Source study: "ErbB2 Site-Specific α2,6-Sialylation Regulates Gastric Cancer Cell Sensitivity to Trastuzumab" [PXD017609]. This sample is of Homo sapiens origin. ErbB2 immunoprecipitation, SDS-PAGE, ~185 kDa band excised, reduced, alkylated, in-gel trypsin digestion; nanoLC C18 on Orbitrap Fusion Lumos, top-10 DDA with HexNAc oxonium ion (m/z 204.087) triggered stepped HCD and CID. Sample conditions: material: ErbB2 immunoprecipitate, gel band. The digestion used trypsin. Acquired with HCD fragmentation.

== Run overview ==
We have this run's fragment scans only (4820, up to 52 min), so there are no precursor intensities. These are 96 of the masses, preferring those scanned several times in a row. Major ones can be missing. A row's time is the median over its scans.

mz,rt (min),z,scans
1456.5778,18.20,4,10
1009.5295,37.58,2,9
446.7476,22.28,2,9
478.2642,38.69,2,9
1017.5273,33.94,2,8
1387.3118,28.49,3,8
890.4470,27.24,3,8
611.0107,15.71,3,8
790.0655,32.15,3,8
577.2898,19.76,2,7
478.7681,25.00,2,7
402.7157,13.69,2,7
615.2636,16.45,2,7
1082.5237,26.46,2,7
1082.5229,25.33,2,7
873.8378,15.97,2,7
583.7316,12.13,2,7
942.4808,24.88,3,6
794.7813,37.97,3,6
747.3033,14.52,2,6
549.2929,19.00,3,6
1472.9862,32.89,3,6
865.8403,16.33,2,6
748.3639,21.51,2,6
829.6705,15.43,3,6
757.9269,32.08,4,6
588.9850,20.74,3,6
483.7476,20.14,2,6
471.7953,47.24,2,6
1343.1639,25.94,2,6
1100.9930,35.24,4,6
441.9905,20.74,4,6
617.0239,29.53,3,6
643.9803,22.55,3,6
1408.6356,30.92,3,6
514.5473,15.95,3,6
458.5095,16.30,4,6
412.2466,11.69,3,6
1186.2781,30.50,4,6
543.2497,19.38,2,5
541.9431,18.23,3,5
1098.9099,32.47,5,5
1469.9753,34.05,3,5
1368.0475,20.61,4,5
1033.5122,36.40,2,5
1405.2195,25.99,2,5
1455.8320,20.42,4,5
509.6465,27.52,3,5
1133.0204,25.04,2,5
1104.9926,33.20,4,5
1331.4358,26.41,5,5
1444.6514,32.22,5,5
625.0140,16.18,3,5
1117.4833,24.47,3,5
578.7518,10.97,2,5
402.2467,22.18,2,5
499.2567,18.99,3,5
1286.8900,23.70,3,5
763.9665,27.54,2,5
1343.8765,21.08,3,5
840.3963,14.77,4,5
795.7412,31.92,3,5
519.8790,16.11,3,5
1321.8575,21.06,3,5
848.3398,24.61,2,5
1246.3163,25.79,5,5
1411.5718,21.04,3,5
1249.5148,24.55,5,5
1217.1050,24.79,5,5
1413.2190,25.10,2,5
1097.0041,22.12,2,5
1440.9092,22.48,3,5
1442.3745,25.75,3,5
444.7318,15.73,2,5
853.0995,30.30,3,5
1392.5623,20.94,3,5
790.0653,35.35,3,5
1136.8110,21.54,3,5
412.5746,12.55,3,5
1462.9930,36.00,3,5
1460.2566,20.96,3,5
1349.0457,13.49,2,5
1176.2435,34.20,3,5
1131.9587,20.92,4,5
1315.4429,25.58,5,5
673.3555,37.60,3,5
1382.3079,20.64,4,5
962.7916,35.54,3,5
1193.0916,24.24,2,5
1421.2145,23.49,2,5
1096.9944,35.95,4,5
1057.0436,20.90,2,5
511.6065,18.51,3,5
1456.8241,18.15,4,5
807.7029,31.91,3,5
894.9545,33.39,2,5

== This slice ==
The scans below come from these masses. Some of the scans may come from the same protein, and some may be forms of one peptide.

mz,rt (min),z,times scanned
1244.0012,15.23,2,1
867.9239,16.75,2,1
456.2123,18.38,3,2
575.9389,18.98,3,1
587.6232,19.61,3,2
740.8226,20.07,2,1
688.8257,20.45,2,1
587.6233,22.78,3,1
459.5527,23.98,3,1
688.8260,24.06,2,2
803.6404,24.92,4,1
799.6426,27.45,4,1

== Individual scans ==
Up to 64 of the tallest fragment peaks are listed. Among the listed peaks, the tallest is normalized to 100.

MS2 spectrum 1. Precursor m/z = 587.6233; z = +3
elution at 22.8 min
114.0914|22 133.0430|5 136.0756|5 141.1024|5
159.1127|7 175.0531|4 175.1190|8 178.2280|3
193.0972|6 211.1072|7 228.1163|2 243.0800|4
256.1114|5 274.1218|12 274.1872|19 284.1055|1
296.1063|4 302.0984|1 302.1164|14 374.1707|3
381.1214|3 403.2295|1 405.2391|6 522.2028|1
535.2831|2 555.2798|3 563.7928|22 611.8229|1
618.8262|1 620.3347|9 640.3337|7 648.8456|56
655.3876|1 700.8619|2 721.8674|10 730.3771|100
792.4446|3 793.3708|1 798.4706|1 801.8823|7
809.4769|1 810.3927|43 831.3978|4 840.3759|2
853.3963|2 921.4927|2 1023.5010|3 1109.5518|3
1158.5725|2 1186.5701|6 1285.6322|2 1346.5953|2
Assigned peaks:
175.1190 → y1 +R
274.1872 → y2 +V
403.2295 → y3 +E
809.4769 → y6 +HLR
405.2391 → y6^2+
535.2831 → y8^2+ +ME
563.7928 → y9^2+ +G
620.3347 → y10^2+ +L
648.8456 → y11^2+ +G
730.3771 → y12^2+ +Y
810.3927 → y13^2+ +C[Carbamidomethyl]
302.1164 → b2 +[Acetyl]-VC[Carbamidomethyl]
522.2028 → b4 +YG
655.3876 → y5-NH3
792.4446 → y6-NH3
921.4927 → y7-NH3
1109.5518 → y9-NH3
555.2798 → y9-NH3^2+
611.8229 → y10-NH3^2+
640.3337 → y11-NH3^2+
721.8674 → y12-NH3^2+
801.8823 → y13-NH3^2+
284.1055 → b2-H2O
114.0914 → a1
274.1218 → a2
381.1214 → int C[Carbamidomethyl]YG
133.0430 → imm. C(cam)
136.0756 → imm. Y
Suggested sequence: [Acetyl]-VC[Carbamidomethyl]YGLGMEHLREVR (85%)
Source protein: Receptor tyrosine-protein kinase erbB-2 (ERBB2, P04626)

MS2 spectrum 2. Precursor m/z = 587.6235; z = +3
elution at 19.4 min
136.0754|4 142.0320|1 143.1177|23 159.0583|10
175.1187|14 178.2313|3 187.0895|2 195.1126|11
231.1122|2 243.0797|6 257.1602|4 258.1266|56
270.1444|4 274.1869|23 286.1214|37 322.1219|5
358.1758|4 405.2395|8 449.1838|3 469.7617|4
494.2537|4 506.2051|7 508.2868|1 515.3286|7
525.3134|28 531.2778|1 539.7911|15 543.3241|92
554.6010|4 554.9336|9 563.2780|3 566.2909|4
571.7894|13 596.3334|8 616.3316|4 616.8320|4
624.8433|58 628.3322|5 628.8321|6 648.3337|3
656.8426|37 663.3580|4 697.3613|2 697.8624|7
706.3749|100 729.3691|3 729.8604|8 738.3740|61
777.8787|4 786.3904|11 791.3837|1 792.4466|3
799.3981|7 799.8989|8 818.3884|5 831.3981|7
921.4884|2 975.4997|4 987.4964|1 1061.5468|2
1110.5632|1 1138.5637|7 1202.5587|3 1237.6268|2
Same precursor as scan 1, but 3 min earlier. A modification may sit on another residue here, which would move the fragments between the two sites. Recurring here: scan 1's y1, y2 and y6^2+.
Assigned peaks:
175.1187 → y1 +R
274.1869 → y2 +V
405.2395 → y6^2+
469.7617 → y7^2+ +E
571.7894 → y9^2+ +GM[Oxidation]
628.3322 → y10^2+ +L
656.8426 → y11^2+ +G
738.3740 → y12^2+ +Y
818.3884 → y13^2+ +C[Carbamidomethyl]
286.1214 → b2 +[Delta:H(2)C(2)]-VC[Carbamidomethyl]
449.1838 → b3 +Y
506.2051 → b4 +G
257.1602 → y2-NH3
792.4466 → y6-NH3
921.4884 → y7-NH3
539.7911 → y9-CH4SO^2+
563.2780 → y9-NH3^2+
596.3334 → y10-CH4SO^2+
624.8433 → y11-CH4SO^2+
648.3337 → y11-NH3^2+
706.3749 → y12-CH4SO^2+
729.3691 → y12-H2O^2+
729.8604 → y12-NH3^2+
786.3904 → y13-CH4SO^2+
258.1266 → a2
566.2909 → prec-CH4SO^3+
136.0754 → imm. Y
628.8321 → y10^2+ iso1
Suggested sequence: [Delta:H(2)C(2)]-VC[Carbamidomethyl]YGLGM[Oxidation]EHLREVR (90%)
Source protein: Receptor tyrosine-protein kinase erbB-2 (ERBB2, P04626)

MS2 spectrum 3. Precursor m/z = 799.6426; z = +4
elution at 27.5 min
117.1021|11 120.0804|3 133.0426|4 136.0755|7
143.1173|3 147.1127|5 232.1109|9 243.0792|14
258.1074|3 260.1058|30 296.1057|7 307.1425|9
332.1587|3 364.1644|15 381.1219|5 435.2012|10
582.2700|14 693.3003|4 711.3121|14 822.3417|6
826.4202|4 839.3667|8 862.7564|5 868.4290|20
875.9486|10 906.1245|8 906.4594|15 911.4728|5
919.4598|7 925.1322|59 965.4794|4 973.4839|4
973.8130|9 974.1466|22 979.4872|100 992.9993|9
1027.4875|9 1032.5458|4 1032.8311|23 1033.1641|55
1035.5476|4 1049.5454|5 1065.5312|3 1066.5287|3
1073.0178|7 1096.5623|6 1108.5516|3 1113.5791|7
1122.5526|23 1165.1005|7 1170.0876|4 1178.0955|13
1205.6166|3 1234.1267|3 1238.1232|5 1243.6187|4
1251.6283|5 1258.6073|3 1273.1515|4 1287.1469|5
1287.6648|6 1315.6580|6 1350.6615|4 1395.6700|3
Assigned peaks:
147.1127 → y1 +K
307.1425 → y2 +C[Carbamidomethyl]
364.1644 → y3 +G
435.2012 → y4 +A
582.2700 → y5 +F
711.3121 → y6 +E
839.3667 → y7 +Q
826.4202 → y15^2+
875.9486 → y16^2+ +V
868.4290 → y23^3+
906.1245 → y24^3+ +L
925.1322 → y25^3+ +G
979.4872 → y26^3+ +Y
1032.8311 → y27^3+ +C[Carbamidomethyl]
260.1058 → b2 +VC[Carbamidomethyl]
1065.5312 → b19^2+
1122.5526 → b20^2+ +N
693.3003 → y6-H2O
822.3417 → y7-NH3
1170.0876 → b21-H2O^2+
1234.1267 → b22-H2O^2+
232.1109 → a2
258.1074 → int QE
381.1219 → int C[Carbamidomethyl]YG
120.0804 → imm. F
133.0426 → imm. C(cam)
136.0755 → imm. Y
906.4594 → y24^3+ iso1
1033.1641 → y27^3+ iso1
Suggested sequence: VC[Carbamidomethyl]YGLGMEHLREVRAVTSANIQEFAGC[Carbamidomethyl]K (99%)
Source protein: Receptor tyrosine-protein kinase erbB-2 (ERBB2, P04626)

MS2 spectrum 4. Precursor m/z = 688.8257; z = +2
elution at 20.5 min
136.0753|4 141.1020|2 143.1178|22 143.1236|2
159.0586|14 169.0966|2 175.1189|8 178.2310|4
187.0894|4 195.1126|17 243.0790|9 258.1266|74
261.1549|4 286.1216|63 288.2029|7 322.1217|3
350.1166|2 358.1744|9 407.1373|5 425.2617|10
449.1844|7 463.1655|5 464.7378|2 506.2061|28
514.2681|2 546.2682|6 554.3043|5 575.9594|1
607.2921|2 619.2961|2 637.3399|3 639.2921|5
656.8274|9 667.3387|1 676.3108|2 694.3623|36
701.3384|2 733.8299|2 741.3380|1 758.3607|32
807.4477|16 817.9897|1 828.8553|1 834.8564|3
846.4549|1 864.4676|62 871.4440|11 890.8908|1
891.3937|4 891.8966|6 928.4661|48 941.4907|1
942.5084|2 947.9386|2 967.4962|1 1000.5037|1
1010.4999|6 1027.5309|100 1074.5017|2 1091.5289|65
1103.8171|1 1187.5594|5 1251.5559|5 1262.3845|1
Against scan 2, the neutral mass is about 384.21 Da lighter. Recurring here: that scan's b2, b3, b4 and y1. Moved by the same mass, divided by the ion's charge: scan 2's y11^2+ to 464.7378 (y8^2+ here), y12^2+ to 546.2682 (y9^2+ here).
Assigned peaks:
175.1189 → y1 +R
288.2029 → y2 +L
425.2617 → y3 +H
554.3043 → y4 +E
701.3384 → y5 +M[Oxidation]
758.3607 → y6 +G
871.4440 → y7 +L
928.4661 → y8 +G
464.7378 → y8^2+
1091.5289 → y9 +Y
546.2682 → y9^2+
1251.5559 → y10 +C[Carbamidomethyl]
286.1216 → b2 +[Delta:H(2)C(2)]-VC[Carbamidomethyl]
449.1844 → b3 +Y
506.2061 → b4 +G
619.2961 → b5 +L
676.3108 → b6 +G
637.3399 → y5-CH4SO
694.3623 → y6-CH4SO
741.3380 → y6-NH3
807.4477 → y7-CH4SO
864.4676 → y8-CH4SO
1027.5309 → y9-CH4SO
1074.5017 → y9-NH3
514.2681 → y9-CH4SO^2+
1187.5594 → y10-CH4SO
258.1266 → a2
656.8274 → prec-CH4SO^2+
136.0753 → imm. Y
Suggested sequence: [Delta:H(2)C(2)]-VC[Carbamidomethyl]YGLGM[Oxidation]EHLR (85%)
Source protein: Receptor tyrosine-protein kinase erbB-2 (ERBB2, P04626)

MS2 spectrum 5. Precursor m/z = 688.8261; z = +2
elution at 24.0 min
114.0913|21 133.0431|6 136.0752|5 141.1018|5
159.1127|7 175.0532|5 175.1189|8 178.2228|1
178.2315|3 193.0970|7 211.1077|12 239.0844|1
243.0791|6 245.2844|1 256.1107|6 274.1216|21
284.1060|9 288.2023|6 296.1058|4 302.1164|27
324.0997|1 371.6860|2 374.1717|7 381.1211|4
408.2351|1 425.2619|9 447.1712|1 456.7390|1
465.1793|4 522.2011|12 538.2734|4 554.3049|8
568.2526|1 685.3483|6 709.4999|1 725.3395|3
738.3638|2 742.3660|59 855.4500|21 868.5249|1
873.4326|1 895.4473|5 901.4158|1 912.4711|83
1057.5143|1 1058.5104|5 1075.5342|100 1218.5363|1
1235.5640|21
Compared with scan 1, the neutral mass is about 384.21 Da lighter. Shared peaks include that scan's b2, b4 and y1. Shifted by that mass, divided by the ion's charge: that scan's y6 to 425.2619 (y3 here), y9^2+ to 371.6860 (y6^2+ here), y11^2+ to 456.7390 (y8^2+ here), y12^2+ to 538.2734 (y9^2+ here).
Assigned peaks:
175.1189 → y1 +R
288.2023 → y2 +L
425.2619 → y3 +H
554.3049 → y4 +E
685.3483 → y5 +M
742.3660 → y6 +G
371.6860 → y6^2+
855.4500 → y7 +L
912.4711 → y8 +G
456.7390 → y8^2+
1075.5342 → y9 +Y
538.2734 → y9^2+
1235.5640 → y10 +C[Carbamidomethyl]
302.1164 → b2 +[Acetyl]-VC[Carbamidomethyl]
465.1793 → b3 +Y
522.2011 → b4 +G
408.2351 → y3-NH3
725.3395 → y6-NH3
895.4473 → y8-NH3
1057.5143 → y9-H2O
1058.5104 → y9-NH3
1218.5363 → y10-NH3
284.1060 → b2-H2O
447.1712 → b3-H2O
114.0913 → a1
274.1216 → a2
296.1058 → int C[Carbamidomethyl]Y-CO
324.0997 → int C[Carbamidomethyl]Y
381.1211 → int C[Carbamidomethyl]YG
133.0431 → imm. C(cam)
136.0752 → imm. Y
Suggested sequence: [Acetyl]-VC[Carbamidomethyl]YGLGMEHLR (85%)
Source protein: Receptor tyrosine-protein kinase erbB-2 (ERBB2, P04626)

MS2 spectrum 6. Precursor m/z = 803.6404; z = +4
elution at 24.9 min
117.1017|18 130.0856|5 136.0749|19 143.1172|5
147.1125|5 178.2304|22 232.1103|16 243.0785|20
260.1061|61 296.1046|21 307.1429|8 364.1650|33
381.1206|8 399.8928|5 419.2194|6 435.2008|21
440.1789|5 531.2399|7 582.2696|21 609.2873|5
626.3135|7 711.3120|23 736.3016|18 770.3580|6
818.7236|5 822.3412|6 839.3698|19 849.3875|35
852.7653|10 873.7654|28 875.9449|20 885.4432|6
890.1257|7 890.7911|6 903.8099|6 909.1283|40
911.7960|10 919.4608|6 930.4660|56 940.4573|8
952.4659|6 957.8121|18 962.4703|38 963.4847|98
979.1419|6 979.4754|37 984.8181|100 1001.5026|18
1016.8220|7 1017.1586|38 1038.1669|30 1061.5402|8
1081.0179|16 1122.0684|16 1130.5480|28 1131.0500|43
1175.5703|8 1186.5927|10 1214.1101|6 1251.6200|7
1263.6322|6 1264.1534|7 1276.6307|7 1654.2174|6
Relative to scan 3, this peptide measures about 15.99 Da heavier. Recurring here: that scan's y1, y2, y3, y4, y5, y6, y7 and y16^2+. Moved by the same mass, divided by the ion's charge: scan 3's b20^2+ to 1130.5480, y23^3+ to 873.7654, y25^3+ to 930.4660, y26^3+ to 984.8181, y27^3+ to 1038.1669.
Assigned peaks:
147.1125 → y1 +K
307.1429 → y2 +C[Carbamidomethyl]
364.1650 → y3 +G
435.2008 → y4 +A
582.2696 → y5 +F
711.3120 → y6 +E
839.3698 → y7 +Q
875.9449 → y16^2+
873.7654 → y23^3+
930.4660 → y25^3+ +GL
984.8181 → y26^3+ +Y
1038.1669 → y27^3+ +C[Carbamidomethyl]
260.1061 → b2 +VC[Carbamidomethyl]
1130.5480 → b20^2+
130.0856 → y1-NH3
822.3412 → y7-NH3
232.1103 → a2
381.1206 → int C[Carbamidomethyl]YG
136.0749 → imm. Y
1131.0500 → b20^2+ iso1
Suggested sequence: VC[Carbamidomethyl]YGLGM[Oxidation]EHLREVRAVTSANIQEFAGC[Carbamidomethyl]K (98%)
Source protein: Receptor tyrosine-protein kinase erbB-2 (ERBB2, P04626)

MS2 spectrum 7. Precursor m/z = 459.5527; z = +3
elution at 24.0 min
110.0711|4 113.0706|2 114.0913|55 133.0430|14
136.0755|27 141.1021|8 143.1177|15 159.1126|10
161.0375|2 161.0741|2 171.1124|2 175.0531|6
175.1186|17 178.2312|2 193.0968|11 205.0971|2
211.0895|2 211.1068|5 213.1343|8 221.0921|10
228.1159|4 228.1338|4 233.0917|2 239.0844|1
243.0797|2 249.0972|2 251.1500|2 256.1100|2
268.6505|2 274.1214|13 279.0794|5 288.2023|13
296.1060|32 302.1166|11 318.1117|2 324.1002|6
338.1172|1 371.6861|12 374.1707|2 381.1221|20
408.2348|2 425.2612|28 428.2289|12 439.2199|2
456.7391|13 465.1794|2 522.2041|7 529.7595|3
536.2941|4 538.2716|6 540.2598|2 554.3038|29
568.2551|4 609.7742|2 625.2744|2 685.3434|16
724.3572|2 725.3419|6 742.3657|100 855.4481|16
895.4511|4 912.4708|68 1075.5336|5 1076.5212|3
Same neutral mass as scan 5, at another charge and at about the same time. Shared peaks include that scan's y5, y6, y6^2+, y7, y8, y8^2+, y9 and y9^2+.
Assigned peaks:
175.1186 → y1 +R
288.2023 → y2 +L
425.2612 → y3 +H
213.1343 → y3^2+
554.3038 → y4 +E
685.3434 → y5 +M
742.3657 → y6 +G
371.6861 → y6^2+
855.4481 → y7 +L
428.2289 → y7^2+
912.4708 → y8 +G
456.7391 → y8^2+
1075.5336 → y9 +Y
538.2716 → y9^2+
302.1166 → b2 +[Acetyl]-VC[Carbamidomethyl]
465.1794 → b3 +Y
522.2041 → b4 +G
408.2348 → y3-NH3
536.2941 → y4-H2O
268.6505 → y4-H2O^2+
724.3572 → y6-H2O
725.3419 → y6-NH3
895.4511 → y8-NH3
529.7595 → y9-NH3^2+
609.7742 → y10-NH3^2+
114.0913 → a1
274.1214 → a2
143.1177 → int GL-CO
171.1124 → int GL
193.0968 → int YG-CO
221.0921 → int YG
228.1338 → int GLG
251.1500 → int HL
296.1060 → int C[Carbamidomethyl]Y-CO
318.1117 → int GME
324.1002 → int C[Carbamidomethyl]Y
381.1221 → int C[Carbamidomethyl]YG
110.0711 → imm. H
133.0430 → imm. C(cam)
136.0755 → imm. Y
Suggested sequence: [Acetyl]-VC[Carbamidomethyl]YGLGMEHLR (90%)
Source protein: Receptor tyrosine-protein kinase erbB-2 (ERBB2, P04626)

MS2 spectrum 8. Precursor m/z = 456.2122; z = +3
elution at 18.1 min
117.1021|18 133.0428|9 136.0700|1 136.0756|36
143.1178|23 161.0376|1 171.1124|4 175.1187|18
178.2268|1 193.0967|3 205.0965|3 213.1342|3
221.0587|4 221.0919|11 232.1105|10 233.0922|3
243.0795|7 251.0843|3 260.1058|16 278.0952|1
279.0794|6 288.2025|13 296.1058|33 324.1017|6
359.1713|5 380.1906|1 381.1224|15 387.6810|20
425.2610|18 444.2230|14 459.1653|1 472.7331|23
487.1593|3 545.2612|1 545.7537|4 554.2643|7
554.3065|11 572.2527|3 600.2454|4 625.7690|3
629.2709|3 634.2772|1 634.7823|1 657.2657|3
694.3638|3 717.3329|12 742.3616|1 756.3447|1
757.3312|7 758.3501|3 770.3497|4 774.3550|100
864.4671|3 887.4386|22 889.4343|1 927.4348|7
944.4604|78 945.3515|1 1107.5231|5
Against scan 7, this peptide measures about 10.02 Da lighter. The peaks in common include scan 7's y1, y2, y3, y3^2+ and y4.
Assigned peaks:
175.1187 → y1 +R
288.2025 → y2 +L
425.2610 → y3 +H
213.1342 → y3^2+
554.3065 → y4 +E
717.3329 → y5 +M[Dioxidation]
359.1713 → y5^2+
774.3550 → y6 +G
387.6810 → y6^2+
887.4386 → y7 +L
444.2230 → y7^2+
944.4604 → y8 +G
472.7331 → y8^2+
1107.5231 → y9 +Y
554.2643 → y9^2+
634.2772 → y10^2+ +C[Carbamidomethyl]
260.1058 → b2 +VC[Carbamidomethyl]
756.3447 → y6-H2O
757.3312 → y6-NH3
927.4348 → y8-NH3
545.2612 → y9-H2O^2+
545.7537 → y9-NH3^2+
625.7690 → y10-NH3^2+
232.1105 → a2
143.1178 → int GL-CO
171.1124 → int GL
193.0967 → int YG-CO
221.0587 → int GM[Dioxidation]
221.0919 → int YG
296.1058 → int C[Carbamidomethyl]Y-CO
324.1017 → int C[Carbamidomethyl]Y
380.1906 → int EHL
381.1224 → int C[Carbamidomethyl]YG
487.1593 → int GM[Dioxidation]EH
133.0428 → imm. C(cam)
136.0756 → imm. Y
634.7823 → y10^2+ iso1
Suggested sequence: VC[Carbamidomethyl]YGLGM[Dioxidation]EHLR (90%)
Source protein: Receptor tyrosine-protein kinase erbB-2 (ERBB2, P04626)

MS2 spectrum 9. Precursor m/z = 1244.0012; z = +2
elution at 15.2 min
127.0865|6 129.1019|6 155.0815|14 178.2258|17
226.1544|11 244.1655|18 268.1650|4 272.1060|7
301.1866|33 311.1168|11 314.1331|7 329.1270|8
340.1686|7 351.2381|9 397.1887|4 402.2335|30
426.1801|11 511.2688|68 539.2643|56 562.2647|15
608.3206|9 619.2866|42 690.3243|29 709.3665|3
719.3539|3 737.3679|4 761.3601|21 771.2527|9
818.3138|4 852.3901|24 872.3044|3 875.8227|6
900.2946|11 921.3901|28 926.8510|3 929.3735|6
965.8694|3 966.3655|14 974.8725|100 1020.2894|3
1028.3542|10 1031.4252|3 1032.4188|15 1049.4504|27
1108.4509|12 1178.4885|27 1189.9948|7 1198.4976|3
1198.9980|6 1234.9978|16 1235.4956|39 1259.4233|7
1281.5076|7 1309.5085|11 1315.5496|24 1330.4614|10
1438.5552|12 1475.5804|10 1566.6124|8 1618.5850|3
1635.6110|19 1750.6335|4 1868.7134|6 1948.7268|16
Assigned peaks:
244.1655 → y2 +PK
301.1866 → y3 +G
402.2335 → y4 +T
562.2647 → y5 +C[Carbamidomethyl]
619.2866 → y6 +G
690.3243 → y7 +A
761.3601 → y8 +A
921.3901 → y9 +C[Carbamidomethyl]
1049.4504 → y10 +Q
1178.4885 → y11 +E
1315.5496 → y12 +H
1475.5804 → y13 +C[Carbamidomethyl]
1635.6110 → y14 +C[Carbamidomethyl]
818.3138 → y14^2+
1750.6335 → y15 +D
875.8227 → y15^2+
1948.7268 → y17 +PT
974.8725 → y17^2+
1108.4509 → y20^2+ +GPL
272.1060 → b2 +C[Pyro-carbamidomethyl]K
329.1270 → b3 +G
426.1801 → b4 +P
539.2643 → b5 +L
737.3679 → b7 +PT
852.3901 → b8 +D
1309.5085 → b11 +C[Carbamidomethyl]C[Carbamidomethyl]H
1438.5552 → b12 +E
1566.6124 → b13 +Q
1868.7134 → b16 +C[Carbamidomethyl]AA
129.1019 → y1-H2O
226.1544 → y2-H2O
1032.4188 → y10-NH3
1618.5850 → y14-NH3
965.8694 → y17-H2O^2+
966.3655 → y17-NH3^2+
311.1168 → b3-H2O
719.3539 → b7-H2O
511.2688 → a5
709.3665 → a7
1281.5076 → a11
1234.9978 → prec-H2O^2+
1235.4956 → prec-NH3^2+
127.0865 → int GP-CO
155.0815 → int GP
268.1650 → int GPL
314.1331 → int PTD
771.2527 → int PTDC[Carbamidomethyl]C[Carbamidomethyl]H
Suggested sequence: C[Pyro-carbamidomethyl]KGPLPTDC[Carbamidomethyl]C[Carbamidomethyl]HEQC[Carbamidomethyl]AAGC[Carbamidomethyl]TGPK (75%)
Source protein: Receptor tyrosine-protein kinase erbB-2 (ERBB2, P04626), if the peptide is right

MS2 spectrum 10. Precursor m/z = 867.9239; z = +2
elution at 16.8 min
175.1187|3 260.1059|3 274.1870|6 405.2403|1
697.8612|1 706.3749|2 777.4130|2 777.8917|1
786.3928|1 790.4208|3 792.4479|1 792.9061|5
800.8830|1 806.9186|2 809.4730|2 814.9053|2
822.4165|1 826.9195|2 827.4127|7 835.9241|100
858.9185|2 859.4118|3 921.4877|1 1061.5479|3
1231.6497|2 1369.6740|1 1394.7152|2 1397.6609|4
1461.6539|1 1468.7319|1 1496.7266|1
Against scan 2, this peptide measures about 26.02 Da lighter. Recurring here: scan 2's y1 and y2. Moved by the same mass: that scan's b2 to 260.1059.
Assigned peaks:
175.1187 → y1 +R
274.1870 → y2 +V
809.4730 → y6
260.1059 → b2 +VC[Carbamidomethyl]
1461.6539 → b12
792.4479 → y6-NH3
921.4877 → y7-NH3
1397.6609 → b12-CH4SO
1496.7266 → b13-CH4SO
835.9241 → prec-CH4SO^2+
858.9185 → prec-H2O^2+
859.4118 → prec-NH3^2+
Suggested sequence: VC[Carbamidomethyl]YGLGM[Oxidation]EHLREVR (90%)
Source protein: Receptor tyrosine-protein kinase erbB-2 (ERBB2, P04626)

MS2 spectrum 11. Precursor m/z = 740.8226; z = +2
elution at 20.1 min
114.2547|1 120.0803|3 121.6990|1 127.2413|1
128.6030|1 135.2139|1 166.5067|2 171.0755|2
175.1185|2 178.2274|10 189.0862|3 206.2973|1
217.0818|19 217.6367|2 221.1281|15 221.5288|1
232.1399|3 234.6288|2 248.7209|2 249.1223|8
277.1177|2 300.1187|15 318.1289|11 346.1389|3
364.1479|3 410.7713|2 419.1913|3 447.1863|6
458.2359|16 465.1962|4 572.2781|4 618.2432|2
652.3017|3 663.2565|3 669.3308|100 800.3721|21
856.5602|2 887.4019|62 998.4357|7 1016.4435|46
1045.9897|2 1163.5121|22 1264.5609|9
Assigned peaks:
175.1185 → y1 +R
232.1399 → y2 +G
458.2359 → y4 +PE
572.2781 → y5 +N
669.3308 → y6 +P
800.3721 → y7 +M
887.4019 → y8 +S
1016.4435 → y9 +E
1163.5121 → y10 +F
1264.5609 → y11 +T
217.0818 → b2 +TD
318.1289 → b3 +T
465.1962 → b4 +F
652.3017 → y6-NH3
998.4357 → y9-H2O
300.1187 → b3-H2O
447.1863 → b4-H2O
663.2565 → b6-H2O
189.0862 → a2
221.1281 → int TF-CO
249.1223 → int TF
277.1177 → int FE
346.1389 → int DTF-H2O
364.1479 → int DTF
120.0803 → imm. F
Suggested sequence: TDTFESMPNPEGR (99%)
Source protein: Receptor tyrosine-protein kinase erbB-2 (ERBB2, P04626)

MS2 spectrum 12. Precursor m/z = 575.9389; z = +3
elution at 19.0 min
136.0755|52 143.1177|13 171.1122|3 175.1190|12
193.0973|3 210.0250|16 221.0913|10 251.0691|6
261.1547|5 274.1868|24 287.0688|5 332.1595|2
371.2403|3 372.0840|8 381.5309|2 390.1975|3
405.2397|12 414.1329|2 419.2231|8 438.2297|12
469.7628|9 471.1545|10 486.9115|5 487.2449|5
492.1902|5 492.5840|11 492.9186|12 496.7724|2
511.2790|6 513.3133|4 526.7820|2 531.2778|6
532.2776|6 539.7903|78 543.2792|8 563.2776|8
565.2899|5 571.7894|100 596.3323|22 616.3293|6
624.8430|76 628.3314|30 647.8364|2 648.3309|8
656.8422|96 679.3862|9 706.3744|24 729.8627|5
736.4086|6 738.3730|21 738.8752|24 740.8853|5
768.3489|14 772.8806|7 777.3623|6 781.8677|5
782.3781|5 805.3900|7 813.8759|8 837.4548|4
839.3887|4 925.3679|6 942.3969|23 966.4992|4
Relative to scan 10, this peptide measures about 9.04 Da lighter. The peaks in common include scan 10's y1 and y2. Moved by the same mass: scan 10's b2 to 251.0691.
Assigned peaks:
175.1190 → y1 +R
274.1868 → y2 +V
405.2397 → y6^2+
469.7628 → y7^2+ +E
543.2792 → y8^2+ +M[Oxidation]
571.7894 → y9^2+ +G
628.3314 → y10^2+ +L
656.8422 → y11^2+ +G
438.2297 → y11^3+
738.3730 → y12^2+ +Y
492.5840 → y12^3+
813.8759 → y13^2+ +C[Trioxidation]
251.0691 → b2 +VC[Trioxidation]
414.1329 → b3 +Y
471.1545 → b4 +G
511.2790 → y8-CH4SO^2+
539.7903 → y9-CH4SO^2+
563.2776 → y9-NH3^2+
596.3323 → y10-CH4SO^2+
624.8430 → y11-CH4SO^2+
647.8364 → y11-H2O^2+
648.3309 → y11-NH3^2+
706.3744 → y12-CH4SO^2+
729.8627 → y12-NH3^2+
781.8677 → y13-CH4SO^2+
143.1177 → int GL-CO
171.1122 → int GL
193.0973 → int YG-CO
221.0913 → int YG
372.0840 → int C[Trioxidation]YG
136.0755 → imm. Y
492.9186 → y12^3+ iso1
738.8752 → y12^2+ iso1
Suggested sequence: VC[Trioxidation]YGLGM[Oxidation]EHLREVR (90%)
Source protein: Receptor tyrosine-protein kinase erbB-2 (ERBB2, P04626)

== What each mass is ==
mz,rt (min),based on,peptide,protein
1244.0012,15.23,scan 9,C[Pyro-carbamidomethyl]KGPLPTDC[Carbamidomethyl]C[Carbamidomethyl]HEQC[Carbamidomethyl]AAGC[Carbamidomethyl]TGPK (uncertain),"ERBB2, if the peptide is right"
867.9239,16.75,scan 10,VC[Carbamidomethyl]YGLGM[Oxidation]EHLREVR,ERBB2
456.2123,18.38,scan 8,VC[Carbamidomethyl]YGLGM[Dioxidation]EHLR,ERBB2
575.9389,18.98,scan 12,VC[Trioxidation]YGLGM[Oxidation]EHLREVR,ERBB2
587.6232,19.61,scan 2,[Delta:H(2)C(2)]-VC[Carbamidomethyl]YGLGM[Oxidation]EHLREVR,ERBB2
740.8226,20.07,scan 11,TDTFESMPNPEGR,ERBB2
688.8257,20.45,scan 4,[Delta:H(2)C(2)]-VC[Carbamidomethyl]YGLGM[Oxidation]EHLR,ERBB2
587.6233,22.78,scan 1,[Acetyl]-VC[Carbamidomethyl]YGLGMEHLREVR,ERBB2
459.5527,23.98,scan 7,[Acetyl]-VC[Carbamidomethyl]YGLGMEHLR,ERBB2
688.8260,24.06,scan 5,[Acetyl]-VC[Carbamidomethyl]YGLGMEHLR,ERBB2
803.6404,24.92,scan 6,VC[Carbamidomethyl]YGLGM[Oxidation]EHLREVRAVTSANIQEFAGC[Carbamidomethyl]K,ERBB2
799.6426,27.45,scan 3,VC[Carbamidomethyl]YGLGMEHLREVRAVTSANIQEFAGC[Carbamidomethyl]K,ERBB2

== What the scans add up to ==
- Scans 1, 2, 3, 4, 5, 6, 7, 8, 10, 11 and 12: 4 peptides of Receptor tyrosine-protein kinase erbB-2 (ERBB2, P04626). These scans cover residues 276-288 and 341-368 of its 1255 residues. Scan 9 may belong here too.